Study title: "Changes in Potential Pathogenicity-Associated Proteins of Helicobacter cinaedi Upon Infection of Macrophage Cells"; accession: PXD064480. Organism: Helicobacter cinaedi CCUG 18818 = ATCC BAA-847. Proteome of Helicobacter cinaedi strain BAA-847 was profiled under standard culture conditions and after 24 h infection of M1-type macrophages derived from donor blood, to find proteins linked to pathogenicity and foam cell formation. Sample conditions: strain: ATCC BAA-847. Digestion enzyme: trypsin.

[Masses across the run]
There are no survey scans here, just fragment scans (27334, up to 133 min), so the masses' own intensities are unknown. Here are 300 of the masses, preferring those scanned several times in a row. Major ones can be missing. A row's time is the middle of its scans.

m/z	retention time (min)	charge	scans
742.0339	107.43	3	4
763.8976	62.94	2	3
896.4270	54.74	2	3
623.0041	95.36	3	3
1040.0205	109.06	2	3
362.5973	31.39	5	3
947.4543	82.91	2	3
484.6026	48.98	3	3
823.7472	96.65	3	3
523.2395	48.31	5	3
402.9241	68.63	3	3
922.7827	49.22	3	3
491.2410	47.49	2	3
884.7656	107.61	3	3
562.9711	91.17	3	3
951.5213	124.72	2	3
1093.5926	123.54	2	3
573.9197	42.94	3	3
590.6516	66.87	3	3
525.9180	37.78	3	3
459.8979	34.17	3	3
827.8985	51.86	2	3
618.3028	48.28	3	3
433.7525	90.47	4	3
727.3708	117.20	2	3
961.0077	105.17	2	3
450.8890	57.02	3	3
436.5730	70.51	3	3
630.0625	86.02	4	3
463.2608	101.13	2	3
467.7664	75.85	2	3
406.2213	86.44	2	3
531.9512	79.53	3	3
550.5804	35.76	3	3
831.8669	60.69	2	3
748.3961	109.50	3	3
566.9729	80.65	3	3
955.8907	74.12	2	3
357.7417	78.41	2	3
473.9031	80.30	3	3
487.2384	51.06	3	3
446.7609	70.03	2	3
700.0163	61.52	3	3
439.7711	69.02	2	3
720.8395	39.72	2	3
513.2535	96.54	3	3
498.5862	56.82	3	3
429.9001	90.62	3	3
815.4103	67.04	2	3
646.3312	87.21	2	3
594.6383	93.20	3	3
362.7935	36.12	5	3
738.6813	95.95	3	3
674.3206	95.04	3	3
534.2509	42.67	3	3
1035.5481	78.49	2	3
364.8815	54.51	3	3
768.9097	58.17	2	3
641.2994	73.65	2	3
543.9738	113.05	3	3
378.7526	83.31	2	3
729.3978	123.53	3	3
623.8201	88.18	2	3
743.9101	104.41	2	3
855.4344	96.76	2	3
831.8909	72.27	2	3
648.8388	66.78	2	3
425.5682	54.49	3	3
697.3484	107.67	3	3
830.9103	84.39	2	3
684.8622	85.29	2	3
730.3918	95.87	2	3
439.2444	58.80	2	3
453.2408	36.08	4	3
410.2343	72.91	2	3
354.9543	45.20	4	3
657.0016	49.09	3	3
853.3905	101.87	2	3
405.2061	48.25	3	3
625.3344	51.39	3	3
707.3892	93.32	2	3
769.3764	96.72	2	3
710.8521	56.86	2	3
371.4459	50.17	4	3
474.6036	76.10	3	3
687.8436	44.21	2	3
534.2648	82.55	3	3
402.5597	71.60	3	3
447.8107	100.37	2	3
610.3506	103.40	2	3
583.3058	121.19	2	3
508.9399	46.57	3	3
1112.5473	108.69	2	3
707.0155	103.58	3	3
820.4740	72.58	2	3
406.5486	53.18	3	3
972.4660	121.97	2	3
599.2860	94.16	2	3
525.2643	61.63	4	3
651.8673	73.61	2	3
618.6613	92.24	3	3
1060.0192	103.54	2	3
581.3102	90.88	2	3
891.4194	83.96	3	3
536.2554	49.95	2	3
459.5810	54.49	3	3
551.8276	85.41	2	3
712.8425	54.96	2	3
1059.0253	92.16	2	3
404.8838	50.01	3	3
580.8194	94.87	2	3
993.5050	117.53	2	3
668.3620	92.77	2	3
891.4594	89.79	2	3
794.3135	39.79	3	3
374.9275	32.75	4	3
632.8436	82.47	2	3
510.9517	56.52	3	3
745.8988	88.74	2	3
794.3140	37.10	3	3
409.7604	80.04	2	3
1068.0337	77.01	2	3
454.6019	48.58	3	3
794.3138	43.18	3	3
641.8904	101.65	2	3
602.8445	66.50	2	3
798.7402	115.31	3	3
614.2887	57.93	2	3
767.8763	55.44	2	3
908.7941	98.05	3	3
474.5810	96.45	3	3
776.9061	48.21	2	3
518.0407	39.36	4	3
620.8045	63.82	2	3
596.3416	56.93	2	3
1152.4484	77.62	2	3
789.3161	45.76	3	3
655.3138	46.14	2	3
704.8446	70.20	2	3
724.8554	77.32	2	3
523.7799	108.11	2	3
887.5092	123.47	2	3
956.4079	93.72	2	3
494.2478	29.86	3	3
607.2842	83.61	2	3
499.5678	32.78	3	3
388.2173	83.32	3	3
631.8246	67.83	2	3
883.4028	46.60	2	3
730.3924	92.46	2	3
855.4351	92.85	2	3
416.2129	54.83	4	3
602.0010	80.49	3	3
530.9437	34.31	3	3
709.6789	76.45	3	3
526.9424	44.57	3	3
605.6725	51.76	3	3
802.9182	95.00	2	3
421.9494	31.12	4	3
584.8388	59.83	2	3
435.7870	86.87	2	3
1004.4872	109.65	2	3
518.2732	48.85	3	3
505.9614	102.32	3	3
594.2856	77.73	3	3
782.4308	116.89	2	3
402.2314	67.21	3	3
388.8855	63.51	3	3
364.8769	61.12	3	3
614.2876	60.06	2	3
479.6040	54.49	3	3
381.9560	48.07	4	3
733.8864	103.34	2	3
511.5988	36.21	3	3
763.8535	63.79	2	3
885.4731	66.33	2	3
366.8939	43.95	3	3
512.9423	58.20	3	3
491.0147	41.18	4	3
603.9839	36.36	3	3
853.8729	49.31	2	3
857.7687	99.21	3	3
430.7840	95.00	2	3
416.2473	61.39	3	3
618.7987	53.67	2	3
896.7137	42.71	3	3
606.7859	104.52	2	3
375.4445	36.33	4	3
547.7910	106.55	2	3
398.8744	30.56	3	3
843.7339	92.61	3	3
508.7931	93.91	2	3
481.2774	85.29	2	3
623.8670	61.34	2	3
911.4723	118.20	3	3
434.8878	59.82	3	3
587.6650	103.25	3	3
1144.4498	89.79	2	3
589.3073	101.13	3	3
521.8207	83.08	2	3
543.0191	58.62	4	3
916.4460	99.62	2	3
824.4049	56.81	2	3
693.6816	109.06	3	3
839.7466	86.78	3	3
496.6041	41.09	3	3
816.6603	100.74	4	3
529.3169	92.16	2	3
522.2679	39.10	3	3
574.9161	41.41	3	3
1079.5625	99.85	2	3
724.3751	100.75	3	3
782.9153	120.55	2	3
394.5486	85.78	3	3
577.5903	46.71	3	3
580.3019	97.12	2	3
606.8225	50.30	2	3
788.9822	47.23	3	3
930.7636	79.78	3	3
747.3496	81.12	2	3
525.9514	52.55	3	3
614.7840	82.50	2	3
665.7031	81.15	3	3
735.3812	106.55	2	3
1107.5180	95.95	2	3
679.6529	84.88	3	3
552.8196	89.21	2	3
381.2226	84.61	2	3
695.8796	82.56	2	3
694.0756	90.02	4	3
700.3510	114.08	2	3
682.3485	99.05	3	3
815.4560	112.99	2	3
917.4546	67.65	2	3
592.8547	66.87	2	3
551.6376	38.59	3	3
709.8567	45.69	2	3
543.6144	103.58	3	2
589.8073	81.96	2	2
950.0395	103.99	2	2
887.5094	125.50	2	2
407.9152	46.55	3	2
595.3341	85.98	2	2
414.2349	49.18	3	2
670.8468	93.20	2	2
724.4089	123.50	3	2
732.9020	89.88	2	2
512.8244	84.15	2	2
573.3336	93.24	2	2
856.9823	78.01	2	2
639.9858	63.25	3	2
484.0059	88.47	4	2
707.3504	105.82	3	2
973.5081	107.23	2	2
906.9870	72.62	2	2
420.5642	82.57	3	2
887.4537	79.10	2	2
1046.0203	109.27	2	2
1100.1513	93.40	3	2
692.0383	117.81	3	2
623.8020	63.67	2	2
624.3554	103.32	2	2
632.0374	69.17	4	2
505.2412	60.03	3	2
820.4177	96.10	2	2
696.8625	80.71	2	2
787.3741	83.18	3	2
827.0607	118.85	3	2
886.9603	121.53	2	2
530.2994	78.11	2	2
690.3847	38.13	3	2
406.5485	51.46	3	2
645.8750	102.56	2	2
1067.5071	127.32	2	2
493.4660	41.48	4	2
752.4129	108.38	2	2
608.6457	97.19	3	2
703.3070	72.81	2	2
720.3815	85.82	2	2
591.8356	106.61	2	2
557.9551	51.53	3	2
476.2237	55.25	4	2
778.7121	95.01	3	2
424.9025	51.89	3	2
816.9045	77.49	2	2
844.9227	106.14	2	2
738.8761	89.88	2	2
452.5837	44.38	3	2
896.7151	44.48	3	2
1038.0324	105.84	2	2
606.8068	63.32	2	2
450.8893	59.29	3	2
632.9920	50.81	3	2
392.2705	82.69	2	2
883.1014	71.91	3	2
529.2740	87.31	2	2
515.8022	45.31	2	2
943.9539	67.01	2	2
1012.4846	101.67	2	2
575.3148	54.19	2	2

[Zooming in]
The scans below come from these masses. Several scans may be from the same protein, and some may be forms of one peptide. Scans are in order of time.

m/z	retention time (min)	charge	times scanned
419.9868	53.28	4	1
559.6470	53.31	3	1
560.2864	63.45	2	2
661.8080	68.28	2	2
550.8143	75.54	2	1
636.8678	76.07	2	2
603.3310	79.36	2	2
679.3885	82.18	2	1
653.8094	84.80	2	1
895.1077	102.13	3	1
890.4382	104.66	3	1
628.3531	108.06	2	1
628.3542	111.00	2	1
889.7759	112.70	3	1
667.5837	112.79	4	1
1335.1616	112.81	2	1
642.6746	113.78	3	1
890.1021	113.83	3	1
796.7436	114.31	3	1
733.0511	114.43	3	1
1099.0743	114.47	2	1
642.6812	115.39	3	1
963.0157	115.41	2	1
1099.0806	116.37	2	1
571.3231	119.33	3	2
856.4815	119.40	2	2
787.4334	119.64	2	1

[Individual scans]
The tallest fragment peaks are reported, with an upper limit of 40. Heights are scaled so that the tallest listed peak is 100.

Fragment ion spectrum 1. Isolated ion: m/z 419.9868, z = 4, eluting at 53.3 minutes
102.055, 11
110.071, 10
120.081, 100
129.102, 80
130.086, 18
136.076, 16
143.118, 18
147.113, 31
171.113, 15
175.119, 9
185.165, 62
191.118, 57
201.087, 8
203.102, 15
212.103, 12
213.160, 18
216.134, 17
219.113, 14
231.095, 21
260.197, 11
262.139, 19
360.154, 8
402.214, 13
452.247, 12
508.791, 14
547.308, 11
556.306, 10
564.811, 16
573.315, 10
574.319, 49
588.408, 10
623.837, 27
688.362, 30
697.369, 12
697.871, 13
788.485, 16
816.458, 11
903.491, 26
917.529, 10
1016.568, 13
Peak assignments: {"147.113": "y1", "262.139": "y2", "574.319": "y5", "688.362": "y6", "816.458": "y7", "903.491": "y8", "452.247": "y8^2", "1016.568": "y9", "508.791": "y9^2", "573.315": "y10^2", "623.837": "y11^2", "697.369": "y12^2", "213.160": "b2", "129.102": "y1-H2O", "130.086": "y1-NH3", "556.306": "y5-H2O", "185.165": "a2", "143.118": "internal VA-CO", "171.113": "internal VA", "191.118": "internal AF-CO", "212.103": "internal NP", "216.134": "internal SK", "219.113": "internal AF", "102.055": "imm. E", "120.081": "imm. F", "697.871": "y12^2 M+1"}
Peptide: IVAFTELSKNPSKDK [0.99]
From: Mec-2 family protein (HCBAA847_1951, A0AAI8MPP6)

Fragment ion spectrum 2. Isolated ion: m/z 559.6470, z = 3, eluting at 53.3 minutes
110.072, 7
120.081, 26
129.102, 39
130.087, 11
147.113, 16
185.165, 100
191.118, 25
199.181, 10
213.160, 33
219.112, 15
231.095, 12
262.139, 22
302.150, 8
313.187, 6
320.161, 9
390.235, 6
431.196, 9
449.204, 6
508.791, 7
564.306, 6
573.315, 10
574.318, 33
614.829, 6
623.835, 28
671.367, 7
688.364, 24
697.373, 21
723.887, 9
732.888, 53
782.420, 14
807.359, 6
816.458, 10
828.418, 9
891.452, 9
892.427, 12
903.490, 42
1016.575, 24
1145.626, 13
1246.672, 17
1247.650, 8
Same neutral mass as scan 1, in a different charge state and at about the same time. Recurring here: scan 1's y6, y7, y8, y9, y9^2, y10^2, y11^2 and y12^2.
Peak assignments: {"147.113": "y1", "262.139": "y2", "390.235": "y3", "574.318": "y5", "688.364": "y6", "816.458": "y7", "903.490": "y8", "1016.575": "y9", "508.791": "y9^2", "1145.626": "y10", "573.315": "y10^2", "1246.672": "y11", "623.835": "y11^2", "697.373": "y12^2", "732.888": "y13^2", "782.420": "y14^2", "213.160": "b2", "129.102": "y1-H2O", "130.087": "y1-NH3", "564.306": "y10-H2O^2", "614.829": "y11-H2O^2", "723.887": "y13-H2O^2", "185.165": "a2", "191.118": "internal AF-CO", "219.112": "internal AF", "302.150": "internal AFT-H2O", "313.187": "internal PSK", "320.161": "internal AFT", "449.204": "internal AFTE", "120.081": "imm. F"}
Peptide: IVAFTELSKNPSKDK [0.99]
From: Mec-2 family protein (HCBAA847_1951, A0AAI8MPP6)

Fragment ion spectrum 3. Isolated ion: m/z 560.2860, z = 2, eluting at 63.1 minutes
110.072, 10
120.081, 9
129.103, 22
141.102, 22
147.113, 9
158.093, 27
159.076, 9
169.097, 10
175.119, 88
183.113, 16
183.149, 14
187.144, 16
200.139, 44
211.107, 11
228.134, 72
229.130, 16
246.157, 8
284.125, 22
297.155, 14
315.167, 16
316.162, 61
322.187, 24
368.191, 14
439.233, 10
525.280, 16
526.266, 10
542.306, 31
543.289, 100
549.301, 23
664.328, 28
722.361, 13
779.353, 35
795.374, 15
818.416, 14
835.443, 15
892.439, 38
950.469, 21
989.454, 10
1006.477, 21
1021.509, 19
Peak assignments: {"175.119": "y1", "549.301": "y5", "664.328": "y6", "779.353": "y7", "892.439": "y8", "1006.477": "y9", "228.134": "b2", "158.093": "y1-NH3", "989.454": "y9-NH3", "211.107": "b2-NH3", "200.139": "a2"}
Peptide: INLDDSLSSR [0.99]
From: Mec-2 family protein (HCBAA847_1951, A0AAI8MPP6)

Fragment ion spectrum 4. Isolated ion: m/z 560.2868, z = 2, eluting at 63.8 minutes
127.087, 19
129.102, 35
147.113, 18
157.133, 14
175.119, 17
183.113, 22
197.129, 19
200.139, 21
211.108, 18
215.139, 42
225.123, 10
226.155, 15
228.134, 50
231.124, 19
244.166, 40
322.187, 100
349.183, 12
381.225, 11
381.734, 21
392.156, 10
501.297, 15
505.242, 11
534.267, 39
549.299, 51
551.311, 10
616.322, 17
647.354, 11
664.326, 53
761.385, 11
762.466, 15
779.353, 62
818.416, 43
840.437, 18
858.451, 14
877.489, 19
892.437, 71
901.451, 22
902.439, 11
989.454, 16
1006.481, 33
The same precursor as scan 3. Shared peaks include scan 3's b2, y1, y5, y6, y7, y8 and y9.
Peak assignments: {"175.119": "y1", "349.183": "y3", "549.299": "y5", "664.326": "y6", "779.353": "y7", "892.437": "y8", "1006.481": "y9", "228.134": "b2", "989.454": "y9-NH3", "211.108": "b2-NH3", "200.139": "a2"}
Peptide: INLDDSLSSR [0.99]
From: Mec-2 family protein (HCBAA847_1951, A0AAI8MPP6)

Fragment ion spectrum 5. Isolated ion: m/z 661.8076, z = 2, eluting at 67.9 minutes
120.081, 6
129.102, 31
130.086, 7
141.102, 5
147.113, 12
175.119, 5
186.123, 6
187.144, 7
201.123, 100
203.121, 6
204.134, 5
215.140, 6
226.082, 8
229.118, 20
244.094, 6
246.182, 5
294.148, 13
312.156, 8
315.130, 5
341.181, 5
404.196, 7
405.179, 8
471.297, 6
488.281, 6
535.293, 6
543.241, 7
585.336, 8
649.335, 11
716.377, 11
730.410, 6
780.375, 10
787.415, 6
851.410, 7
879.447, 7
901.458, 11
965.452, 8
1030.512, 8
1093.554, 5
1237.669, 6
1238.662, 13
Peak assignments: {"147.113": "y1", "294.148": "y2", "535.293": "y4", "649.335": "y5", "780.375": "y6", "851.410": "y7", "965.452": "y8", "229.118": "b2", "543.241": "b5", "129.102": "y1-H2O", "130.086": "y1-NH3", "404.196": "y3-H2O", "405.179": "y3-NH3", "585.336": "y5-CH4SO", "716.377": "y6-CH4SO", "787.415": "y7-CH4SO", "901.458": "y8-CH4SO", "201.123": "a2", "226.082": "internal EN-H2O", "244.094": "internal EN", "315.130": "internal ENA"}
Peptide: DIENAMNLQM(+15.99)K [0.99]
From: Mec-2 family protein (HCBAA847_1951, A0AAI8MPP6)

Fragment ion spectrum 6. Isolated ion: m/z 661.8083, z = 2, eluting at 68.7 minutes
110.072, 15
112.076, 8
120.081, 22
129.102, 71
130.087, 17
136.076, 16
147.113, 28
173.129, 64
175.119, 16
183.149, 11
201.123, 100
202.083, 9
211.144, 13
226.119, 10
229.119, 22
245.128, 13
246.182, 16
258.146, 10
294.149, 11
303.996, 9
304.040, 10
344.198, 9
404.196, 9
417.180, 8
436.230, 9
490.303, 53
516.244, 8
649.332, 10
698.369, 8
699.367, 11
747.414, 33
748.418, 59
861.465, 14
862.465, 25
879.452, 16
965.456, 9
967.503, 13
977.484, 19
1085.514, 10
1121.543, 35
The same precursor as scan 5. Recurring here: that scan's b2, y1, y2, y5 and y8.
Peak assignments: {"147.113": "y1", "294.149": "y2", "649.332": "y5", "965.456": "y8", "229.119": "b2", "129.102": "y1-H2O", "130.087": "y1-NH3", "404.196": "y3-H2O", "201.123": "a2"}
Peptide: DIENAMNLQM(+15.99)K [0.99]
From: Mec-2 family protein (HCBAA847_1951, A0AAI8MPP6)

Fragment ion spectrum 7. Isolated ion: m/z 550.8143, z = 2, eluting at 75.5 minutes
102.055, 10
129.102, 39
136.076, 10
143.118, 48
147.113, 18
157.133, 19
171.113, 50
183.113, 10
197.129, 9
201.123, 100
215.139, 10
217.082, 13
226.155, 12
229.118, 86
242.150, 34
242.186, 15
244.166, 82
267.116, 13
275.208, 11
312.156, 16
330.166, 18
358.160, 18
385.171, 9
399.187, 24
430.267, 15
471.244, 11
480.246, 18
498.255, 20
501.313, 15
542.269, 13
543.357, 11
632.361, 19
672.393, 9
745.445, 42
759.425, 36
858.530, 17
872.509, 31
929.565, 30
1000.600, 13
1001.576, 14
Peak assignments: {"147.113": "y1", "244.166": "y2", "430.267": "y4", "672.393": "y6", "759.425": "y7", "872.509": "y8", "229.118": "b2", "129.102": "y1-H2O", "226.155": "y2-H2O", "201.123": "a2", "312.156": "internal EIS-H2O", "330.166": "internal EIS", "102.055": "imm. E"}
Peptide: VEISEISVPK [0.99]
From: Mec-2 family protein (HCBAA847_1951, A0AAI8MPP6)

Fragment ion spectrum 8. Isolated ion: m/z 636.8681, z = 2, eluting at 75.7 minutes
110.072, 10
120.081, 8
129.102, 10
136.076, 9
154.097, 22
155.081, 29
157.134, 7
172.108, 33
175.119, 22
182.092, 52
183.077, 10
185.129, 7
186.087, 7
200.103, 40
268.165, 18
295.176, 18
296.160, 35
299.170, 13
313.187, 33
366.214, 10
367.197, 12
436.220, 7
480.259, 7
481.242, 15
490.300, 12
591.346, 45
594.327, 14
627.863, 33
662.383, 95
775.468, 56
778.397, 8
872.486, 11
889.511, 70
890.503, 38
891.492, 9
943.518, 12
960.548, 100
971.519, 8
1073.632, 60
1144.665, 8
Peak assignments: {"175.119": "y1", "490.300": "y4", "591.346": "y5", "662.383": "y6", "775.468": "y7", "889.511": "y8", "960.548": "y9", "1073.632": "y10", "1144.665": "y11", "200.103": "b2", "313.187": "b3", "872.486": "y8-NH3", "943.518": "y9-NH3", "182.092": "b2-H2O", "183.077": "b2-NH3", "295.176": "b3-H2O", "296.160": "b3-NH3", "366.214": "b4-H2O", "367.197": "b4-NH3", "480.259": "b5-H2O", "481.242": "b5-NH3", "594.327": "b6-NH3", "172.108": "a2", "627.863": "p-H2O^2", "157.134": "internal AI-CO", "185.129": "internal AI", "186.087": "internal AN", "299.170": "internal IAN"}
Peptide: QAIANLATTTLR [0.99]
From: Mec-2 family protein (HCBAA847_1951, A0AAI8MPP6)

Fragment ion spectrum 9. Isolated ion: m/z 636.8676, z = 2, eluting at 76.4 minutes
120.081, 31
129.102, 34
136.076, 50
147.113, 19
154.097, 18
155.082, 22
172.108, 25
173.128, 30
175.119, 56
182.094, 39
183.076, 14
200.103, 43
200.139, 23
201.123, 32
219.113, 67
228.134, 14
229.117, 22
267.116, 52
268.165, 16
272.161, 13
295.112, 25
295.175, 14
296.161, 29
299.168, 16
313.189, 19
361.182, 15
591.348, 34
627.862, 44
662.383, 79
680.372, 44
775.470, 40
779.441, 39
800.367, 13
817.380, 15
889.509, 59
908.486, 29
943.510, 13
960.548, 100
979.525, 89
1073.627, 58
Same precursor as scan 8. The peaks in common include scan 8's b3, y1, y5, y6, y7, y8, y9 and y10.
Peak assignments: {"175.119": "y1", "591.348": "y5", "662.383": "y6", "775.470": "y7", "889.509": "y8", "960.548": "y9", "1073.627": "y10", "200.103": "b2", "313.189": "b3", "182.094": "b2-H2O", "183.076": "b2-NH3", "295.175": "b3-H2O", "296.161": "b3-NH3", "172.108": "a2", "627.862": "p-H2O^2", "200.139": "internal NL-CO", "228.134": "internal NL"}
Peptide: QAIANLATTTLR [0.99]
From: Mec-2 family protein (HCBAA847_1951, A0AAI8MPP6)
Probably co-isolated: YMAEVYTQLR (2+, m/z 637.32): b2 295.112, y5 680.372, y6 779.441, y7 908.486, y8 979.525

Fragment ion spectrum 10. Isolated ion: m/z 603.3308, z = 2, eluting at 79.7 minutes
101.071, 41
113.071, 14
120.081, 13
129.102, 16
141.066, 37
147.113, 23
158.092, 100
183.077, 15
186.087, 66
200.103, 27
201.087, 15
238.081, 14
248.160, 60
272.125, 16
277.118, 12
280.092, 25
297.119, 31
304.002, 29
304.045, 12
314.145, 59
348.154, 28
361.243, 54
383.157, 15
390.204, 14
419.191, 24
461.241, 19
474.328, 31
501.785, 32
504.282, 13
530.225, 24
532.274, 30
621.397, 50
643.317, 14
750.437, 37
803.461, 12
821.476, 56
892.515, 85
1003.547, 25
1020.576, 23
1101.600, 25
Peak assignments: {"147.113": "y1", "248.160": "y2", "361.243": "y3", "474.328": "y4", "621.397": "y5", "750.437": "y6", "821.476": "y7", "892.515": "y8", "1020.576": "y9", "186.087": "b2", "314.145": "b3", "129.102": "y1-H2O", "803.461": "y7-H2O", "1003.547": "y9-NH3", "501.785": "y9-H2O^2", "297.119": "b3-NH3", "158.092": "a2", "183.077": "internal AE-H2O", "200.103": "internal AQ", "201.087": "internal AE", "272.125": "internal AAE", "277.118": "internal EF", "348.154": "internal AEF", "390.204": "internal EFL", "419.191": "internal AAEF", "461.241": "internal AEFL", "101.071": "imm. Q", "120.081": "imm. F"}
Peptide: NAQAAEFLLTK [0.99]
From: Mec-2 family protein (HCBAA847_1951, A0AAI8MPP6)

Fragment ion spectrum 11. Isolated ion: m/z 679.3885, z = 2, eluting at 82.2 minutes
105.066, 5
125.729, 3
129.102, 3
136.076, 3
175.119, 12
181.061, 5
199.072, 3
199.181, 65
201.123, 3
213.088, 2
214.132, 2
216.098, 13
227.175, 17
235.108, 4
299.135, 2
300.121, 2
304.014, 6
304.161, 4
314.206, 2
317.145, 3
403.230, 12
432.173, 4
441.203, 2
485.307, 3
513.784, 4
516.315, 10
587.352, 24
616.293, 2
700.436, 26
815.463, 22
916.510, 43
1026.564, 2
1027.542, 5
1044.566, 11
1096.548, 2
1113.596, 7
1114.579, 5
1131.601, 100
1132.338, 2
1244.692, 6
Peak assignments: {"175.119": "y1", "304.161": "y2", "403.230": "y3", "516.315": "y4", "587.352": "y5", "700.436": "y6", "815.463": "y7", "916.510": "y8", "1044.566": "y9", "1131.601": "y10", "1244.692": "y11", "227.175": "b2", "314.206": "b3", "1026.564": "y9-H2O", "1027.542": "y9-NH3", "513.784": "y9-H2O^2", "1113.596": "y10-H2O", "1114.579": "y10-NH3", "199.181": "a2", "201.123": "internal IS", "216.098": "internal SQ", "299.135": "internal SQT-H2O", "317.145": "internal SQT", "432.173": "internal SQTD"}
Peptide: IISQTDIAIVER [0.99]
From: Mec-2 family protein (HCBAA847_1951, A0AAI8MPP6)

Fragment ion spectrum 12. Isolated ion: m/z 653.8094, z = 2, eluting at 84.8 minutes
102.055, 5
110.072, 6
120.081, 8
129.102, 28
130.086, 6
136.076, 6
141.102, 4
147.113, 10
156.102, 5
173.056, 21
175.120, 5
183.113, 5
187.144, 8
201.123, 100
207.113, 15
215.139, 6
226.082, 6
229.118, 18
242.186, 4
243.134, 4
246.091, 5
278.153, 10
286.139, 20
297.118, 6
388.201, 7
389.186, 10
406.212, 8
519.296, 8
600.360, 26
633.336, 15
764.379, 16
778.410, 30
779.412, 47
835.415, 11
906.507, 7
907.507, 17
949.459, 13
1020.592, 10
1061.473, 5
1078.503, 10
Compared with scan 5, the neutral mass is about 16.00 Da lighter. Recurring here: scan 5's b2 and y1. Shifted by that mass: scan 5's y2 to 278.153, y4 to 519.296, y5 to 633.336, y6 to 764.379, y7 to 835.415.
Peak assignments: {"147.113": "y1", "278.153": "y2", "406.212": "y3", "519.296": "y4", "633.336": "y5", "764.379": "y6", "835.415": "y7", "949.459": "y8", "1078.503": "y9", "229.118": "b2", "129.102": "y1-H2O", "130.086": "y1-NH3", "388.201": "y3-H2O", "389.186": "y3-NH3", "1061.473": "y9-NH3", "201.123": "a2", "215.139": "internal IE-CO", "243.134": "internal IE", "246.091": "internal MN", "102.055": "imm. E"}
Peptide: DIENAMNLQMK [0.99]
From: Mec-2 family protein (HCBAA847_1951, A0AAI8MPP6)

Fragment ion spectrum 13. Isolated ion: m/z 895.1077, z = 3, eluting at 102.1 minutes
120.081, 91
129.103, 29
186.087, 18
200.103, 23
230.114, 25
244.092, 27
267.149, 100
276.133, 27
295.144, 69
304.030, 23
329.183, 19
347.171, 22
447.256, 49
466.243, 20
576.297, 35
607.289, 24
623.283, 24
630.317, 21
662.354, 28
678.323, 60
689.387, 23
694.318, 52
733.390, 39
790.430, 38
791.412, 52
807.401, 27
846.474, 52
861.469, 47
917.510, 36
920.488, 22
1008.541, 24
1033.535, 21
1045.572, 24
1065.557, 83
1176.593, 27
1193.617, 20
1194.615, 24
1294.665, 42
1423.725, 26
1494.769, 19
Peak assignments: {"607.289": "y5", "678.323": "y6", "791.412": "y7", "1033.535": "y9", "662.354": "b5", "733.390": "b6", "846.474": "b7", "917.510": "b8", "1045.572": "b9", "129.103": "y1-H2O", "295.144": "y5-H2O^2"}
Peptide: KYEQIALAQGQSDAM(+15.99)ELIANQMSK [0.75]; else KYEQIALAQGQSDAMELIANQM(+15.99)SK [0.15]
Same sequence; the site is what is uncertain.
From: Mec-2 family protein (HCBAA847_1951, A0AAI8MPP6)
Probably co-isolated: FFAGATQGFATLETQAK (2+, m/z 894.45): y4 447.256, y5 576.297, y6 689.387, y7 790.430, y8 861.469, y9 1008.541, y10 1065.557, y11 1193.617, y12 1294.665

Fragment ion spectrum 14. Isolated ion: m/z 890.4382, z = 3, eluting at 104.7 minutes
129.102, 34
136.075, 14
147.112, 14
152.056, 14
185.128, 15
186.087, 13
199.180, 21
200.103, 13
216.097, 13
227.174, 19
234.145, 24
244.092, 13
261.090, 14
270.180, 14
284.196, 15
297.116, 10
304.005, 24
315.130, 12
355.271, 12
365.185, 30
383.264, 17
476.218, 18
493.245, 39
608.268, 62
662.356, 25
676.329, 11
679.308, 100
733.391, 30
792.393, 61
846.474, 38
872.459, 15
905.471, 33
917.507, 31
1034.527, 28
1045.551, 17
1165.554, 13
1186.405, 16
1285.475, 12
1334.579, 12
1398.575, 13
Peak assignments: {"147.112": "y1", "234.145": "y2", "365.185": "y3", "493.245": "y4", "608.268": "y5", "679.308": "y6", "792.393": "y7", "905.471": "y8", "1034.527": "y9", "1165.554": "y10", "662.356": "b5", "733.391": "b6", "846.474": "b7", "917.507": "b8", "1045.551": "b9", "129.102": "y1-H2O", "476.218": "y4-NH3", "1334.579": "y12-NH3", "185.128": "internal IA", "186.087": "internal QG", "199.180": "internal LI-CO", "200.103": "internal AQ", "216.097": "internal QS", "227.174": "internal LI", "244.092": "internal N(+0.98)Q", "261.090": "internal ME", "315.130": "internal AN(+0.98)Q", "136.075": "imm. Y"}
Peptide: KYEQIALAQGQSDAMELIAN(+0.98)QMSK via the M+1 peak [0.90]
From: Mec-2 family protein (HCBAA847_1951, A0AAI8MPP6)

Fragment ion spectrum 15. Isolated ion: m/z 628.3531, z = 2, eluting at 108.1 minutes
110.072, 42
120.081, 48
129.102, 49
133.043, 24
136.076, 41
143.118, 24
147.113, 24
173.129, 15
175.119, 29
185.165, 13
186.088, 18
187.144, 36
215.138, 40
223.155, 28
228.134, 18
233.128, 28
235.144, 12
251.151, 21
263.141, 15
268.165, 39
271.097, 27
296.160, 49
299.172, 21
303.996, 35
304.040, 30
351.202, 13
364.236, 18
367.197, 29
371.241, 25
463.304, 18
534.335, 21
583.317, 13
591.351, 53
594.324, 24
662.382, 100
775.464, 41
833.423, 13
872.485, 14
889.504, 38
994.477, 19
Relative to scan 9, this peptide measures about 17.03 Da lighter. Recurring here: scan 9's y1, y5, y6, y7 and y8. Shifted by that mass: scan 9's b3 to 296.160.
Peak assignments: {"175.119": "y1", "591.351": "y5", "662.382": "y6", "775.464": "y7", "889.504": "y8", "296.160": "b3", "367.197": "b4", "594.324": "b6", "371.241": "y3-H2O", "872.485": "y8-NH3", "268.165": "a3", "299.172": "internal IAN"}
Peptide: (-17.03)-QAIANLATTTLR [0.99]
From: Mec-2 family protein (HCBAA847_1951, A0AAI8MPP6)

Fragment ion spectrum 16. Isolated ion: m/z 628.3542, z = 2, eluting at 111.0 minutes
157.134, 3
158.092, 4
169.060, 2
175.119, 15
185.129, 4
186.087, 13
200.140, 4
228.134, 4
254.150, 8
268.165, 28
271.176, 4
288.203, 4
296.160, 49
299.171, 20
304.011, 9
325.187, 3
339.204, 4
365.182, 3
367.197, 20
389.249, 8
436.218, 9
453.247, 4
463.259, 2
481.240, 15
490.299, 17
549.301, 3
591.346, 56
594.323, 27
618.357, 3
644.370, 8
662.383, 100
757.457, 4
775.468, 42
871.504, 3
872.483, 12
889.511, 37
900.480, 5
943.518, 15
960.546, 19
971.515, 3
The same precursor as scan 15, but 3 min later. The peaks in common include that scan's b3, b4, b6, y1, y5, y6, y7 and y8.
Peak assignments: {"175.119": "y1", "288.203": "y2", "389.249": "y3", "490.299": "y4", "591.346": "y5", "662.383": "y6", "775.468": "y7", "889.511": "y8", "960.546": "y9", "296.160": "b3", "367.197": "b4", "481.240": "b5", "594.323": "b6", "158.092": "y1-NH3", "271.176": "y2-NH3", "644.370": "y6-H2O", "757.457": "y7-H2O", "871.504": "y8-H2O", "872.483": "y8-NH3", "943.518": "y9-NH3", "268.165": "a3", "339.204": "a4", "453.247": "a5", "157.134": "internal AI-CO", "185.129": "internal AI", "186.087": "internal AN", "200.140": "internal NL-CO", "228.134": "internal NL", "299.171": "internal IAN"}
Peptide: (-17.03)-QAIANLATTTLR [0.99]
From: Mec-2 family protein (HCBAA847_1951, A0AAI8MPP6)

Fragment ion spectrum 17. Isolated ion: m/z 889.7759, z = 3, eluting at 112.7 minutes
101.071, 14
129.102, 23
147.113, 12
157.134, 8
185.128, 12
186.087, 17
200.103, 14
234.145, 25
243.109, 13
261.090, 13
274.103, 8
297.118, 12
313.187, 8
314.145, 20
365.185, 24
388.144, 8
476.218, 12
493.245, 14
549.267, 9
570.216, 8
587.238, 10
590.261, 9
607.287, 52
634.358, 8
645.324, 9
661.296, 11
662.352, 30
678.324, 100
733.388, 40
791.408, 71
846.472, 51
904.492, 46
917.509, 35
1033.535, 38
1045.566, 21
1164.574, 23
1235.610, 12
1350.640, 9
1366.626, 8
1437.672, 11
Peak assignments: {"147.113": "y1", "234.145": "y2", "365.185": "y3", "493.245": "y4", "607.287": "y5", "678.324": "y6", "791.408": "y7", "904.492": "y8", "1033.535": "y9", "1164.574": "y10", "1235.610": "y11", "1350.640": "y12", "1437.672": "y13", "549.267": "b4", "662.352": "b5", "733.388": "b6", "846.472": "b7", "917.509": "b8", "1045.566": "b9", "129.102": "y1-H2O", "476.218": "y4-NH3", "590.261": "y5-NH3", "661.296": "y6-NH3", "645.324": "b5-NH3", "634.358": "a5", "157.134": "internal IA-CO", "185.128": "internal IA", "186.087": "internal QG", "200.103": "internal AQ", "243.109": "internal NQ", "261.090": "internal ME", "274.103": "internal SDA", "313.187": "internal QIA", "314.145": "internal QGQ", "388.144": "internal GQSD", "101.071": "imm. Q"}
Peptide: KYEQIALAQGQSDAMELIANQMSK [0.99]
From: Mec-2 family protein (HCBAA847_1951, A0AAI8MPP6)

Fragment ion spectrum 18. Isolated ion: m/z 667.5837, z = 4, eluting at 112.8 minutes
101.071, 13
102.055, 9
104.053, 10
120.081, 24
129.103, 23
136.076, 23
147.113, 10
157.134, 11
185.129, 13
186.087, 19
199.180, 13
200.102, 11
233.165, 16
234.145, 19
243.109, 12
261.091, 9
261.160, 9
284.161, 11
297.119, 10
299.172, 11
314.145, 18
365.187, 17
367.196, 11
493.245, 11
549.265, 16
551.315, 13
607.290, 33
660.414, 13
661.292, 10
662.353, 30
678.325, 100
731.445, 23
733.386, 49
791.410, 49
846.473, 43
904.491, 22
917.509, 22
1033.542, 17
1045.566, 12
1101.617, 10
Same neutral mass as scan 17, at another charge and at about the same time. Recurring here: scan 17's y2, y3, y4, y5, y6, y7, y8 and y9.
Peak assignments: {"147.113": "y1", "234.145": "y2", "365.187": "y3", "493.245": "y4", "607.290": "y5", "678.325": "y6", "791.410": "y7", "904.491": "y8", "1033.542": "y9", "549.265": "b4", "662.353": "b5", "733.386": "b6", "367.196": "b6^2", "846.473": "b7", "917.509": "b8", "1045.566": "b9", "129.103": "y1-H2O", "661.292": "y6-NH3", "157.134": "internal IA-CO", "185.129": "internal IA", "186.087": "internal QG", "200.102": "internal AQ", "243.109": "internal NQ", "261.091": "internal ME", "299.172": "internal IAN", "314.145": "internal QGQ", "101.071": "imm. Q", "102.055": "imm. E", "104.053": "imm. M", "136.076": "imm. Y"}
Peptide: KYEQIALAQGQSDAMELIANQMSK [0.99]
From: Mec-2 family protein (HCBAA847_1951, A0AAI8MPP6)

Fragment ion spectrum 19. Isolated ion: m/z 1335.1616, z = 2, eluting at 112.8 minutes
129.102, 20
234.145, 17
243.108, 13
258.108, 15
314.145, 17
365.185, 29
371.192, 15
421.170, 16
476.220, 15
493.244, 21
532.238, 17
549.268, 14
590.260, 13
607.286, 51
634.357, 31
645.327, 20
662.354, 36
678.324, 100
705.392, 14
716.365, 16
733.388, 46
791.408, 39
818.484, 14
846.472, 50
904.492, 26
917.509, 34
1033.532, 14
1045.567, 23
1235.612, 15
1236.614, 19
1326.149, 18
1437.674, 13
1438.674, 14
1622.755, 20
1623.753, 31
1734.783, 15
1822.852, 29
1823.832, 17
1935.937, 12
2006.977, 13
Peak assignments: {"234.145": "y2", "365.185": "y3", "493.244": "y4", "607.286": "y5", "678.324": "y6", "791.408": "y7", "904.492": "y8", "1033.532": "y9", "1235.612": "y11", "1437.674": "y13", "1622.755": "y15", "549.268": "b4", "662.354": "b5", "733.388": "b6", "846.472": "b7", "917.509": "b8", "1045.567": "b9", "129.102": "y1-H2O", "476.220": "y4-NH3", "590.260": "y5-NH3", "532.238": "b4-NH3", "645.327": "b5-NH3", "716.365": "b6-NH3", "634.357": "a5", "705.392": "a6", "243.108": "internal NQ", "258.108": "internal EQ", "314.145": "internal QGQ", "371.192": "internal EQI", "421.170": "internal YEQ", "1236.614": "y11 M+1", "1438.674": "y13 M+1", "1623.753": "y15 M+1"}
Peptide: KYEQIALAQGQSDAMELIANQMSK via the M+2 peak [0.90]; else KYEQIALAQGQ(+0.98)SDAMELIANQMSK via the M+1 peak [0.05]
Either deamidation, or the instrument picked a heavier isotope.
From: Mec-2 family protein (HCBAA847_1951, A0AAI8MPP6)

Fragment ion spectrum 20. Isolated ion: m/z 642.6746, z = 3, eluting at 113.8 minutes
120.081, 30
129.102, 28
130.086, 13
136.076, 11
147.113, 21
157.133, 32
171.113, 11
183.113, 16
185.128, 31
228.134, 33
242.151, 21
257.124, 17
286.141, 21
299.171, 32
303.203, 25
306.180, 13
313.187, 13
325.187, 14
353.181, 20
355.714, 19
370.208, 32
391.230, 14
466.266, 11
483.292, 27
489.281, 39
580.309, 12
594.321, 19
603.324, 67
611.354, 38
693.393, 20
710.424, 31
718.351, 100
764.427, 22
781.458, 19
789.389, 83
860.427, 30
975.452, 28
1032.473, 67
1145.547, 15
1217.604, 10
Peak assignments: {"147.113": "y1", "303.203": "y3", "489.281": "y4", "603.324": "y5", "718.351": "y6", "789.389": "y7", "860.427": "y8", "975.452": "y9", "1032.473": "y10", "228.134": "b2", "299.171": "b3", "370.208": "b4", "483.292": "b5", "611.354": "b6", "710.424": "b7", "781.458": "b8", "129.102": "y1-H2O", "130.086": "y1-NH3", "353.181": "b4-NH3", "466.266": "b5-NH3", "594.321": "b6-NH3", "693.393": "b7-NH3", "764.427": "b8-NH3", "157.133": "internal AL-CO", "171.113": "internal VA", "185.128": "internal AL", "242.151": "internal LQ", "257.124": "internal NAA", "286.141": "internal LGD", "313.187": "internal ALQ"}
Peptide: LNAALQVALGDAAN(+0.98)NWGVK [0.85]; else LNAALQVALGDAANN(+0.98)WGVK [0.10]
Same sequence; the site is what is uncertain.
From: Mec-2 family protein (HCBAA847_1951, A0AAI8MPP6)

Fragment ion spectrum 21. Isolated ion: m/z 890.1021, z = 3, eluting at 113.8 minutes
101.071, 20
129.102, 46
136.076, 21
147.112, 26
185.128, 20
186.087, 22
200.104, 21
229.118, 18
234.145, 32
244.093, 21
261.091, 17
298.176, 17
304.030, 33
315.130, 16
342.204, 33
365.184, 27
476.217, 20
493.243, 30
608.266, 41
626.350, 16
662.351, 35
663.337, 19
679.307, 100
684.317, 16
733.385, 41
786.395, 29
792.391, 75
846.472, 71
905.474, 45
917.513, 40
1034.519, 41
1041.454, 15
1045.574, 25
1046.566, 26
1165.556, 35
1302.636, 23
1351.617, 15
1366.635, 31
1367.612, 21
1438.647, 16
Compared with scan 17, the neutral mass is about 0.98 Da heavier. Shared peaks include scan 17's b6, b7, b8, b9, y1, y2, y3 and y4. Moved by the same mass: that scan's y5 to 608.266, y6 to 679.307, y7 to 792.391, y8 to 905.474, y9 to 1034.519.
Peak assignments: {"147.112": "y1", "234.145": "y2", "365.184": "y3", "493.243": "y4", "608.266": "y5", "679.307": "y6", "792.391": "y7", "905.474": "y8", "1034.519": "y9", "1165.556": "y10", "1351.617": "y12", "1438.647": "y13", "662.351": "b5", "733.385": "b6", "846.472": "b7", "917.513": "b8", "1045.574": "b9", "129.102": "y1-H2O", "476.217": "y4-NH3", "185.128": "internal IA", "186.087": "internal QG", "200.104": "internal AQ", "244.093": "internal N(+0.98)Q", "261.091": "internal ME", "315.130": "internal AN(+0.98)Q", "101.071": "imm. Q", "136.076": "imm. Y"}
Peptide: KYEQIALAQGQSDAMELIAN(+0.98)QMSK [0.99]
From: Mec-2 family protein (HCBAA847_1951, A0AAI8MPP6)

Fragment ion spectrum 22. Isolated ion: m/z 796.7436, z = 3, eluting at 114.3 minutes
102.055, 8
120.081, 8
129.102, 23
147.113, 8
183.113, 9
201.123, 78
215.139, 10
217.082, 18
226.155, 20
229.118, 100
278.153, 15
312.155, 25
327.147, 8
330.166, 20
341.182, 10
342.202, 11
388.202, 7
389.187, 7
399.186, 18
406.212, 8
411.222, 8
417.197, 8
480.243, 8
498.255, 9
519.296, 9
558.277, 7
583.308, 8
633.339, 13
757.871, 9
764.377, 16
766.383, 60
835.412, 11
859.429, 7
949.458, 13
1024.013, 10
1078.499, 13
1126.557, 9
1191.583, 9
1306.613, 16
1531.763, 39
Relative to scan 12, this peptide measures about 1081.60 Da heavier. Recurring here: that scan's y2, y3, y4, y5, y6, y7, y8 and y9.
Peak assignments: {"147.113": "y1", "278.153": "y2", "406.212": "y3", "519.296": "y4", "633.339": "y5", "764.377": "y6", "835.412": "y7", "949.458": "y8", "1078.499": "y9", "1191.583": "y10", "1306.613": "y11", "1531.763": "y13", "766.383": "y13^2", "859.429": "y15^2", "1024.013": "y18^2", "229.118": "b2", "342.202": "b3", "558.277": "b5", "129.102": "y1-H2O", "388.202": "y3-H2O", "389.187": "y3-NH3", "757.871": "y13-NH3^2", "411.222": "b4-H2O", "201.123": "a2", "217.082": "internal SE", "226.155": "internal PK", "312.155": "internal EIS-H2O", "330.166": "internal EIS", "341.182": "internal PKD", "417.197": "internal SEIS", "583.308": "internal PKDIE", "102.055": "imm. E"}
Peptide: VEISEISVPKDIENAMNLQMK [0.99]
From: Mec-2 family protein (HCBAA847_1951, A0AAI8MPP6)

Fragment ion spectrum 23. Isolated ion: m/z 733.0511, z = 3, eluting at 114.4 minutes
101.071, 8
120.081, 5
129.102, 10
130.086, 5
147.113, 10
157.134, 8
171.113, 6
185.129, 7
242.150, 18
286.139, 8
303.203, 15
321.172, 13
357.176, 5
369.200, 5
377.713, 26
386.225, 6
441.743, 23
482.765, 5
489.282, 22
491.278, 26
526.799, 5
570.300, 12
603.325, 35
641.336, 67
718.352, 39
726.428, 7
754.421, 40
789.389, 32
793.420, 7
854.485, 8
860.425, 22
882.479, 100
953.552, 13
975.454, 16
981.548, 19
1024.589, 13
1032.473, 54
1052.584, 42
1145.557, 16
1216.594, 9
Against scan 20, this peptide measures about 271.13 Da heavier. Recurring here: that scan's y3, y4, y5, y6, y7, y8, y9 and y10. Shifted by that mass: that scan's b3 to 570.300 (b5 here), b4 to 641.336 (b6 here), b5 to 754.421 (b7 here), b6 to 882.479 (b8 here), b7 to 981.548 (b9 here).
Peak assignments: {"147.113": "y1", "303.203": "y3", "489.282": "y4", "603.325": "y5", "718.352": "y6", "789.389": "y7", "860.425": "y8", "975.454": "y9", "1032.473": "y10", "1145.557": "y11", "1216.594": "y12", "570.300": "b5", "641.336": "b6", "321.172": "b6^2", "754.421": "b7", "377.713": "b7^2", "882.479": "b8", "441.743": "b8^2", "981.548": "b9", "491.278": "b9^2", "1052.584": "b10", "526.799": "b10^2", "129.102": "y1-H2O", "130.086": "y1-NH3", "369.200": "b7-NH3^2", "482.765": "b9-NH3^2", "726.428": "a7", "854.485": "a8", "953.552": "a9", "1024.589": "a10", "157.134": "internal AL-CO", "171.113": "internal VA", "185.129": "internal AL", "242.150": "internal LQ", "286.139": "internal LGD", "357.176": "internal ALGD", "101.071": "imm. Q"}
Peptide: DRLNAALQVALGDAAN(+0.98)NWGVK [0.95]; else DRLNAALQVALGDAANN(+0.98)WGVK [0.05]
Same sequence; the site is what is uncertain.
From: Mec-2 family protein (HCBAA847_1951, A0AAI8MPP6)

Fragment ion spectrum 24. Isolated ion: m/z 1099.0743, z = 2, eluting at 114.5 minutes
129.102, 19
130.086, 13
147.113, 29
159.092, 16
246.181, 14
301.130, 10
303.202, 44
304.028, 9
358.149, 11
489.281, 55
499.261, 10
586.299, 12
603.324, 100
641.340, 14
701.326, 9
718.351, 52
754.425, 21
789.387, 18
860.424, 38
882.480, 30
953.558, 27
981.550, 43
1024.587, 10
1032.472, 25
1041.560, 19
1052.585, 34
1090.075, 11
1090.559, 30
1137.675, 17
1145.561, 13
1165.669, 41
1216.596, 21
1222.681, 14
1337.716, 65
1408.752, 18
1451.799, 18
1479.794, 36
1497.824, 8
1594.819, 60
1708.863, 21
The same neutral mass as scan 23, in a different charge state and at about the same time. Recurring here: that scan's y4, y5, y6, y7, y8, y10, y11 and y12.
Peak assignments: {"147.113": "y1", "246.181": "y2", "303.202": "y3", "489.281": "y4", "603.324": "y5", "718.351": "y6", "789.387": "y7", "860.424": "y8", "1032.472": "y10", "1145.561": "y11", "1216.596": "y12", "1041.560": "y20^2", "499.261": "b4", "641.340": "b6", "754.425": "b7", "882.480": "b8", "981.550": "b9", "1052.585": "b10", "1165.669": "b11", "1222.681": "b12", "1337.716": "b13", "1408.752": "b14", "1479.794": "b15", "1594.819": "b16", "1708.863": "b17", "129.102": "y1-H2O", "130.086": "y1-NH3", "586.299": "y5-NH3", "701.326": "y6-NH3", "953.558": "a9", "1024.587": "a10", "1137.675": "a11", "1451.799": "a15", "1090.075": "p-H2O^2", "1090.559": "p-NH3^2", "301.130": "internal NW", "358.149": "internal NWG", "159.092": "imm. W"}
Peptide: DRLNAALQVALGDAAN(+0.98)NWGVK [0.98]
From: Mec-2 family protein (HCBAA847_1951, A0AAI8MPP6)

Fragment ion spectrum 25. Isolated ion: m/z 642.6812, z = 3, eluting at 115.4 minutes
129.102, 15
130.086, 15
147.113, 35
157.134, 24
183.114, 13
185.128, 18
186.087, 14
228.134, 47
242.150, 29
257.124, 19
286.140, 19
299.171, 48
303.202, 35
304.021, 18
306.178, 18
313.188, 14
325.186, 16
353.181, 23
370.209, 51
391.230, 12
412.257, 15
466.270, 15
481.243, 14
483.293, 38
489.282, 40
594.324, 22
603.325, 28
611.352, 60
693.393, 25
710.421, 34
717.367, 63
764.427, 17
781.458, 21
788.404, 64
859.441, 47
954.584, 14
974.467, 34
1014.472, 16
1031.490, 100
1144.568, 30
Peak assignments: {"147.113": "y1", "303.202": "y3", "489.282": "y4", "603.325": "y5", "717.367": "y6", "788.404": "y7", "859.441": "y8", "974.467": "y9", "1031.490": "y10", "1144.568": "y11", "228.134": "b2", "299.171": "b3", "370.209": "b4", "483.293": "b5", "611.352": "b6", "710.421": "b7", "781.458": "b8", "129.102": "y1-H2O", "130.086": "y1-NH3", "1014.472": "y10-NH3", "353.181": "b4-NH3", "466.270": "b5-NH3", "594.324": "b6-NH3", "693.393": "b7-NH3", "764.427": "b8-NH3", "157.134": "internal AL-CO", "185.128": "internal AL", "186.087": "internal NA", "242.150": "internal LQ", "257.124": "internal NAA", "286.140": "internal LGD", "313.188": "internal ALQ", "412.257": "internal ALQV"}
Peptide: LNAALQVALGDAANNWGVK via the M+1 peak [0.99]
From: Mec-2 family protein (HCBAA847_1951, A0AAI8MPP6)

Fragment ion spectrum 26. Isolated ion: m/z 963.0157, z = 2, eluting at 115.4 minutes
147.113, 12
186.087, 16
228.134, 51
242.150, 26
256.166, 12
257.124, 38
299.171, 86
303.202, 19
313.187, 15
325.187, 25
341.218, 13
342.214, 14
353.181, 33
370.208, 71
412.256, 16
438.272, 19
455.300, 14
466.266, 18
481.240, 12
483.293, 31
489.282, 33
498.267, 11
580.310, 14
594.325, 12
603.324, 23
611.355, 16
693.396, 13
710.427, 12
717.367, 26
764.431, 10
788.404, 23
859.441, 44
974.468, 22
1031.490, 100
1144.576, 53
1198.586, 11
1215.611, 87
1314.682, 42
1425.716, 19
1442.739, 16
Compared with scan 20, the neutral mass is about 0.99 Da lighter. Shared peaks include that scan's b3, b4, b5, b6, y1, y3, y4 and y5. Moved by the same mass: that scan's y6 to 717.367, y7 to 788.404, y8 to 859.441, y9 to 974.468, y10 to 1031.490.
Peak assignments: {"147.113": "y1", "303.202": "y3", "489.282": "y4", "603.324": "y5", "717.367": "y6", "788.404": "y7", "859.441": "y8", "974.468": "y9", "1031.490": "y10", "1144.576": "y11", "1215.611": "y12", "1314.682": "y13", "1442.739": "y14", "228.134": "b2", "299.171": "b3", "370.208": "b4", "483.293": "b5", "611.355": "b6", "1198.586": "y12-NH3", "1425.716": "y14-NH3", "353.181": "b4-NH3", "466.266": "b5-NH3", "594.325": "b6-NH3", "693.396": "b7-NH3", "764.431": "b8-NH3", "342.214": "a4", "455.300": "a5", "186.087": "internal NA", "242.150": "internal LQ", "256.166": "internal AAL", "257.124": "internal NAA", "313.187": "internal ALQ", "341.218": "internal LQV", "412.256": "internal ALQV"}
Peptide: LNAALQVALGDAANNWGVK [0.98]
From: Mec-2 family protein (HCBAA847_1951, A0AAI8MPP6)

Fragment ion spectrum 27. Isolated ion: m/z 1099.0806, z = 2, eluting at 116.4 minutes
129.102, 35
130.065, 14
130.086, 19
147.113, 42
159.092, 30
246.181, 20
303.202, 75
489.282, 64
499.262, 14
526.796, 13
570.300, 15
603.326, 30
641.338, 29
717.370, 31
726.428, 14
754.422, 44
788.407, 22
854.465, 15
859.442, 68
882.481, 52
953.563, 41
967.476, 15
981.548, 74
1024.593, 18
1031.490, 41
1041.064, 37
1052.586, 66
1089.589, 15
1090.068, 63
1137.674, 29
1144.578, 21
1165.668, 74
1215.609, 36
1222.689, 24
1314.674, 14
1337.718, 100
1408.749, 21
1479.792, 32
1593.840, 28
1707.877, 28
Peak assignments: {"147.113": "y1", "246.181": "y2", "303.202": "y3", "489.282": "y4", "603.326": "y5", "717.370": "y6", "788.407": "y7", "859.442": "y8", "1031.490": "y10", "1144.578": "y11", "1215.609": "y12", "1314.674": "y13", "1041.064": "y20^2", "499.262": "b4", "570.300": "b5", "641.338": "b6", "754.422": "b7", "882.481": "b8", "981.548": "b9", "1052.586": "b10", "526.796": "b10^2", "1165.668": "b11", "1222.689": "b12", "1337.718": "b13", "1408.749": "b14", "1479.792": "b15", "1593.840": "b16", "1707.877": "b17", "129.102": "y1-H2O", "130.086": "y1-NH3", "967.476": "b19-NH3^2", "726.428": "a7", "1024.593": "a10", "1137.674": "a11", "1090.068": "p-NH3^2", "159.092": "imm. W"}
Peptide: DRLNAALQVALGDAANNWGVK via the M+1 peak [0.99]
From: Mec-2 family protein (HCBAA847_1951, A0AAI8MPP6)

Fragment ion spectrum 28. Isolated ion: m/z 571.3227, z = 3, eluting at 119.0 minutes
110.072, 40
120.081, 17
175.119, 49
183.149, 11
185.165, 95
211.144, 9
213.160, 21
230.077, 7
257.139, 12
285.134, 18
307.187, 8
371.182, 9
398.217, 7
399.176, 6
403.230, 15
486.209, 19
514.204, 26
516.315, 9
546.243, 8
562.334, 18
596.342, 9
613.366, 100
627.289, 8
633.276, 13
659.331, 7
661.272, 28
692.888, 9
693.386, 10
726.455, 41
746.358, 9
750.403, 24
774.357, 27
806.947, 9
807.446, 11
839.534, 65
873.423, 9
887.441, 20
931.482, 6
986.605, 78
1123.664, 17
Peak assignments: {"175.119": "y1", "403.230": "y3", "516.315": "y4", "613.366": "y5", "307.187": "y5^2", "726.455": "y6", "839.534": "y7", "986.605": "y8", "1123.664": "y9", "562.334": "y9^2", "692.888": "y12^2", "750.403": "y13^2", "806.947": "y14^2", "213.160": "b2", "873.423": "b8", "596.342": "y5-NH3", "185.165": "a2", "183.149": "internal IP-CO", "211.144": "internal IP", "230.077": "internal DGG", "257.139": "internal FH-CO", "285.134": "internal FH", "398.217": "internal HFI", "399.176": "internal GGFH", "110.072": "imm. H", "120.081": "imm. F", "693.386": "y12^2 M+1", "807.446": "y14^2 M+1"}
Peptide: VLDGGFHFIIPIIDR [0.99]
From: Mec-2 family protein (HCBAA847_1951, A0AAI8MPP6)

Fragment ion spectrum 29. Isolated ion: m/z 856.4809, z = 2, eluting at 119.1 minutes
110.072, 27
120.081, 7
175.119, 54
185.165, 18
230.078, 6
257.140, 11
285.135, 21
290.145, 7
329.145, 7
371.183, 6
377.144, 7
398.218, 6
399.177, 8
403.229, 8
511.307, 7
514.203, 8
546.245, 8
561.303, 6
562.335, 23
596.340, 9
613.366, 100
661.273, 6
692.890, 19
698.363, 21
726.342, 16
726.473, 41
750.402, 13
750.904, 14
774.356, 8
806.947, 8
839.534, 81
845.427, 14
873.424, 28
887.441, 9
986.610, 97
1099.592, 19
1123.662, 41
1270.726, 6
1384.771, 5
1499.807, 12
Same neutral mass as scan 28, at another charge and at about the same time. Shared peaks include that scan's y5, y7, y8, y9, y9^2, y12^2, y13^2 and y14^2.
Peak assignments: {"175.119": "y1", "290.145": "y2", "403.229": "y3", "613.366": "y5", "839.534": "y7", "986.610": "y8", "1123.662": "y9", "562.335": "y9^2", "1270.726": "y10", "1384.771": "y12", "692.890": "y12^2", "1499.807": "y13", "750.402": "y13^2", "806.947": "y14^2", "873.424": "b8", "1099.592": "b10", "596.340": "y5-NH3", "185.165": "a2", "845.427": "a8", "230.078": "internal DGG", "257.140": "internal FH-CO", "285.135": "internal FH", "377.144": "internal DGGF", "398.218": "internal HFI", "399.177": "internal GGFH", "110.072": "imm. H", "120.081": "imm. F", "750.904": "y13^2 M+1"}
Peptide: VLDGGFHFIIPIIDR [0.99]
From: Mec-2 family protein (HCBAA847_1951, A0AAI8MPP6)

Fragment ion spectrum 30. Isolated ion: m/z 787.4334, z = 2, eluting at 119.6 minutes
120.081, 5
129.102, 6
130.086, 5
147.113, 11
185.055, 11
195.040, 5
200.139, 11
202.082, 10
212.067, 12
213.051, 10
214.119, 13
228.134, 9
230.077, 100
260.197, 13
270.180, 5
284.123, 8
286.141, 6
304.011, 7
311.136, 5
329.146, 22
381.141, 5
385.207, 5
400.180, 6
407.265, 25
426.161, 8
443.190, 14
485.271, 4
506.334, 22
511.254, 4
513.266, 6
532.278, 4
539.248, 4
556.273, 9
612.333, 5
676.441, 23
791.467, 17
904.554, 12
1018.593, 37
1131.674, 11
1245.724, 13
Peak assignments: {"147.113": "y1", "260.197": "y2", "407.265": "y3", "506.334": "y4", "676.441": "y6", "791.467": "y7", "904.554": "y8", "1018.593": "y9", "1131.674": "y10", "1245.724": "y11", "230.077": "b2", "329.146": "b3", "443.190": "b4", "556.273": "b5", "129.102": "y1-H2O", "130.086": "y1-NH3", "212.067": "b2-H2O", "213.051": "b2-NH3", "311.136": "b3-H2O", "426.161": "b4-NH3", "539.248": "b5-NH3", "202.082": "a2", "200.139": "internal NI-CO", "214.119": "internal NV", "228.134": "internal NI", "270.180": "internal GIV", "286.141": "internal IDG", "385.207": "internal DGIV", "400.180": "internal NIDG", "120.081": "imm. F"}
Peptide: DNVNINIDGIVFLK [0.99]
From: Mec-2 family protein (HCBAA847_1951, A0AAI8MPP6)

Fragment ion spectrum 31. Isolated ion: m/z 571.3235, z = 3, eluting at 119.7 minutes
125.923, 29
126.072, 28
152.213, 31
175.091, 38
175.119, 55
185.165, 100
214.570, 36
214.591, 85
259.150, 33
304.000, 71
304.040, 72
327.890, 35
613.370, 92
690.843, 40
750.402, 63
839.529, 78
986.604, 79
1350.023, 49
The same neutral mass as scan 29, in a different charge state. The peaks in common include scan 29's y1, y5, y7, y8 and y13^2.
Peak assignments: {"175.119": "y1", "613.370": "y5", "839.529": "y7", "986.604": "y8", "750.402": "y13^2", "185.165": "a2"}
Peptide: VLDGGFHFIIPIIDR [0.90]
From: Mec-2 family protein (HCBAA847_1951, A0AAI8MPP6)

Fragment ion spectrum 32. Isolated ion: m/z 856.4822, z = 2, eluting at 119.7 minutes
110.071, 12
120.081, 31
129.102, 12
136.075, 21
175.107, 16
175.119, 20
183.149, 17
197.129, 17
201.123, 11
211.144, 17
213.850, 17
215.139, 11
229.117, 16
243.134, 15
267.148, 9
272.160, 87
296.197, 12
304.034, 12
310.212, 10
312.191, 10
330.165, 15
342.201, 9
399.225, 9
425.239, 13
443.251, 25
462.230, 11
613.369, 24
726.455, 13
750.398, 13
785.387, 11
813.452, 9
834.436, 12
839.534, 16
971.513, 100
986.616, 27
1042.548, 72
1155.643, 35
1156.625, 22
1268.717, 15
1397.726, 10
The same neutral mass as scan 31, in a different charge state and at about the same time. Shared peaks include scan 31's y1, y5, y7, y8 and y13^2.
Peak assignments: {"175.119": "y1", "613.369": "y5", "726.455": "y6", "839.534": "y7", "986.616": "y8", "750.398": "y13^2", "110.071": "imm. H", "120.081": "imm. F"}
Peptide: VLDGGFHFIIPIIDR [0.90]
From: Mec-2 family protein (HCBAA847_1951, A0AAI8MPP6)
Probably co-isolated: ITVELIAPVALEEGTR (2+, m/z 855.99): b2 215.139, b4 443.251, y4 462.230, y9 971.513, y10 1042.548, y11 1155.643, y12 1268.717

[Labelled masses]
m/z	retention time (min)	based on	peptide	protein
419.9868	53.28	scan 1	IVAFTELSKNPSKDK	Mec-2 family protein (A0AAI8MPP6)
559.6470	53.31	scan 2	IVAFTELSKNPSKDK	Mec-2 family protein (A0AAI8MPP6)
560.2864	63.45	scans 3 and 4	INLDDSLSSR	Mec-2 family protein (A0AAI8MPP6)
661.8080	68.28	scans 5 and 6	DIENAMNLQM(+15.99)K	Mec-2 family protein (A0AAI8MPP6)
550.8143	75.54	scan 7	VEISEISVPK	Mec-2 family protein (A0AAI8MPP6)
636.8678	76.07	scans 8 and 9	QAIANLATTTLR	Mec-2 family protein (A0AAI8MPP6)
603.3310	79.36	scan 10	NAQAAEFLLTK	Mec-2 family protein (A0AAI8MPP6)
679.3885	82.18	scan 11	IISQTDIAIVER	Mec-2 family protein (A0AAI8MPP6)
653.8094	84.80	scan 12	DIENAMNLQMK	Mec-2 family protein (A0AAI8MPP6)
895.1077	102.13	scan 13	KYEQIALAQGQSDAM(+15.99)ELIANQMSK (site uncertain)	Mec-2 family protein (A0AAI8MPP6)
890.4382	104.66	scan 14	KYEQIALAQGQSDAMELIAN(+0.98)QMSK via the M+1 peak	Mec-2 family protein (A0AAI8MPP6)
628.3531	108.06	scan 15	(-17.03)-QAIANLATTTLR	Mec-2 family protein (A0AAI8MPP6)
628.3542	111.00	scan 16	(-17.03)-QAIANLATTTLR	Mec-2 family protein (A0AAI8MPP6)
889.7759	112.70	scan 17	KYEQIALAQGQSDAMELIANQMSK	Mec-2 family protein (A0AAI8MPP6)
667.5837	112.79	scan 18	KYEQIALAQGQSDAMELIANQMSK	Mec-2 family protein (A0AAI8MPP6)
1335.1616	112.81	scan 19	KYEQIALAQGQSDAMELIANQMSK via the M+2 peak	Mec-2 family protein (A0AAI8MPP6)
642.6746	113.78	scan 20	LNAALQVALGDAAN(+0.98)NWGVK (site uncertain)	Mec-2 family protein (A0AAI8MPP6)
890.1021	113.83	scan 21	KYEQIALAQGQSDAMELIAN(+0.98)QMSK	Mec-2 family protein (A0AAI8MPP6)
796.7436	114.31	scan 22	VEISEISVPKDIENAMNLQMK	Mec-2 family protein (A0AAI8MPP6)
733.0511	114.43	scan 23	DRLNAALQVALGDAAN(+0.98)NWGVK (site uncertain)	Mec-2 family protein (A0AAI8MPP6)
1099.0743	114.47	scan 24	DRLNAALQVALGDAAN(+0.98)NWGVK	Mec-2 family protein (A0AAI8MPP6)
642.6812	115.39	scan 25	LNAALQVALGDAANNWGVK via the M+1 peak	Mec-2 family protein (A0AAI8MPP6)
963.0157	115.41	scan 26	LNAALQVALGDAANNWGVK	Mec-2 family protein (A0AAI8MPP6)
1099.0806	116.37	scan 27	DRLNAALQVALGDAANNWGVK via the M+1 peak	Mec-2 family protein (A0AAI8MPP6)
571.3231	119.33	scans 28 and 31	VLDGGFHFIIPIIDR	Mec-2 family protein (A0AAI8MPP6)
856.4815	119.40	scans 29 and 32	VLDGGFHFIIPIIDR	Mec-2 family protein (A0AAI8MPP6)
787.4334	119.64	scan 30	DNVNINIDGIVFLK	Mec-2 family protein (A0AAI8MPP6)

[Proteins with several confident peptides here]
- Scans 1, 2, 3, 4, 5, 6, 7, 8, 9, 10, 11, 12, 13, 14, 15, 16, 17, 18, 19, 20, 21, 22, 23, 24, 25, 26, 27, 28, 29, 30, 31 and 32: 13 peptides of Mec-2 family protein (HCBAA847_1951, A0AAI8MPP6). These scans cover residues 22-33, 40-54, 77-90, 106-117, 123-153, 157-177, 222-256 and 259-273 of its 300 residues.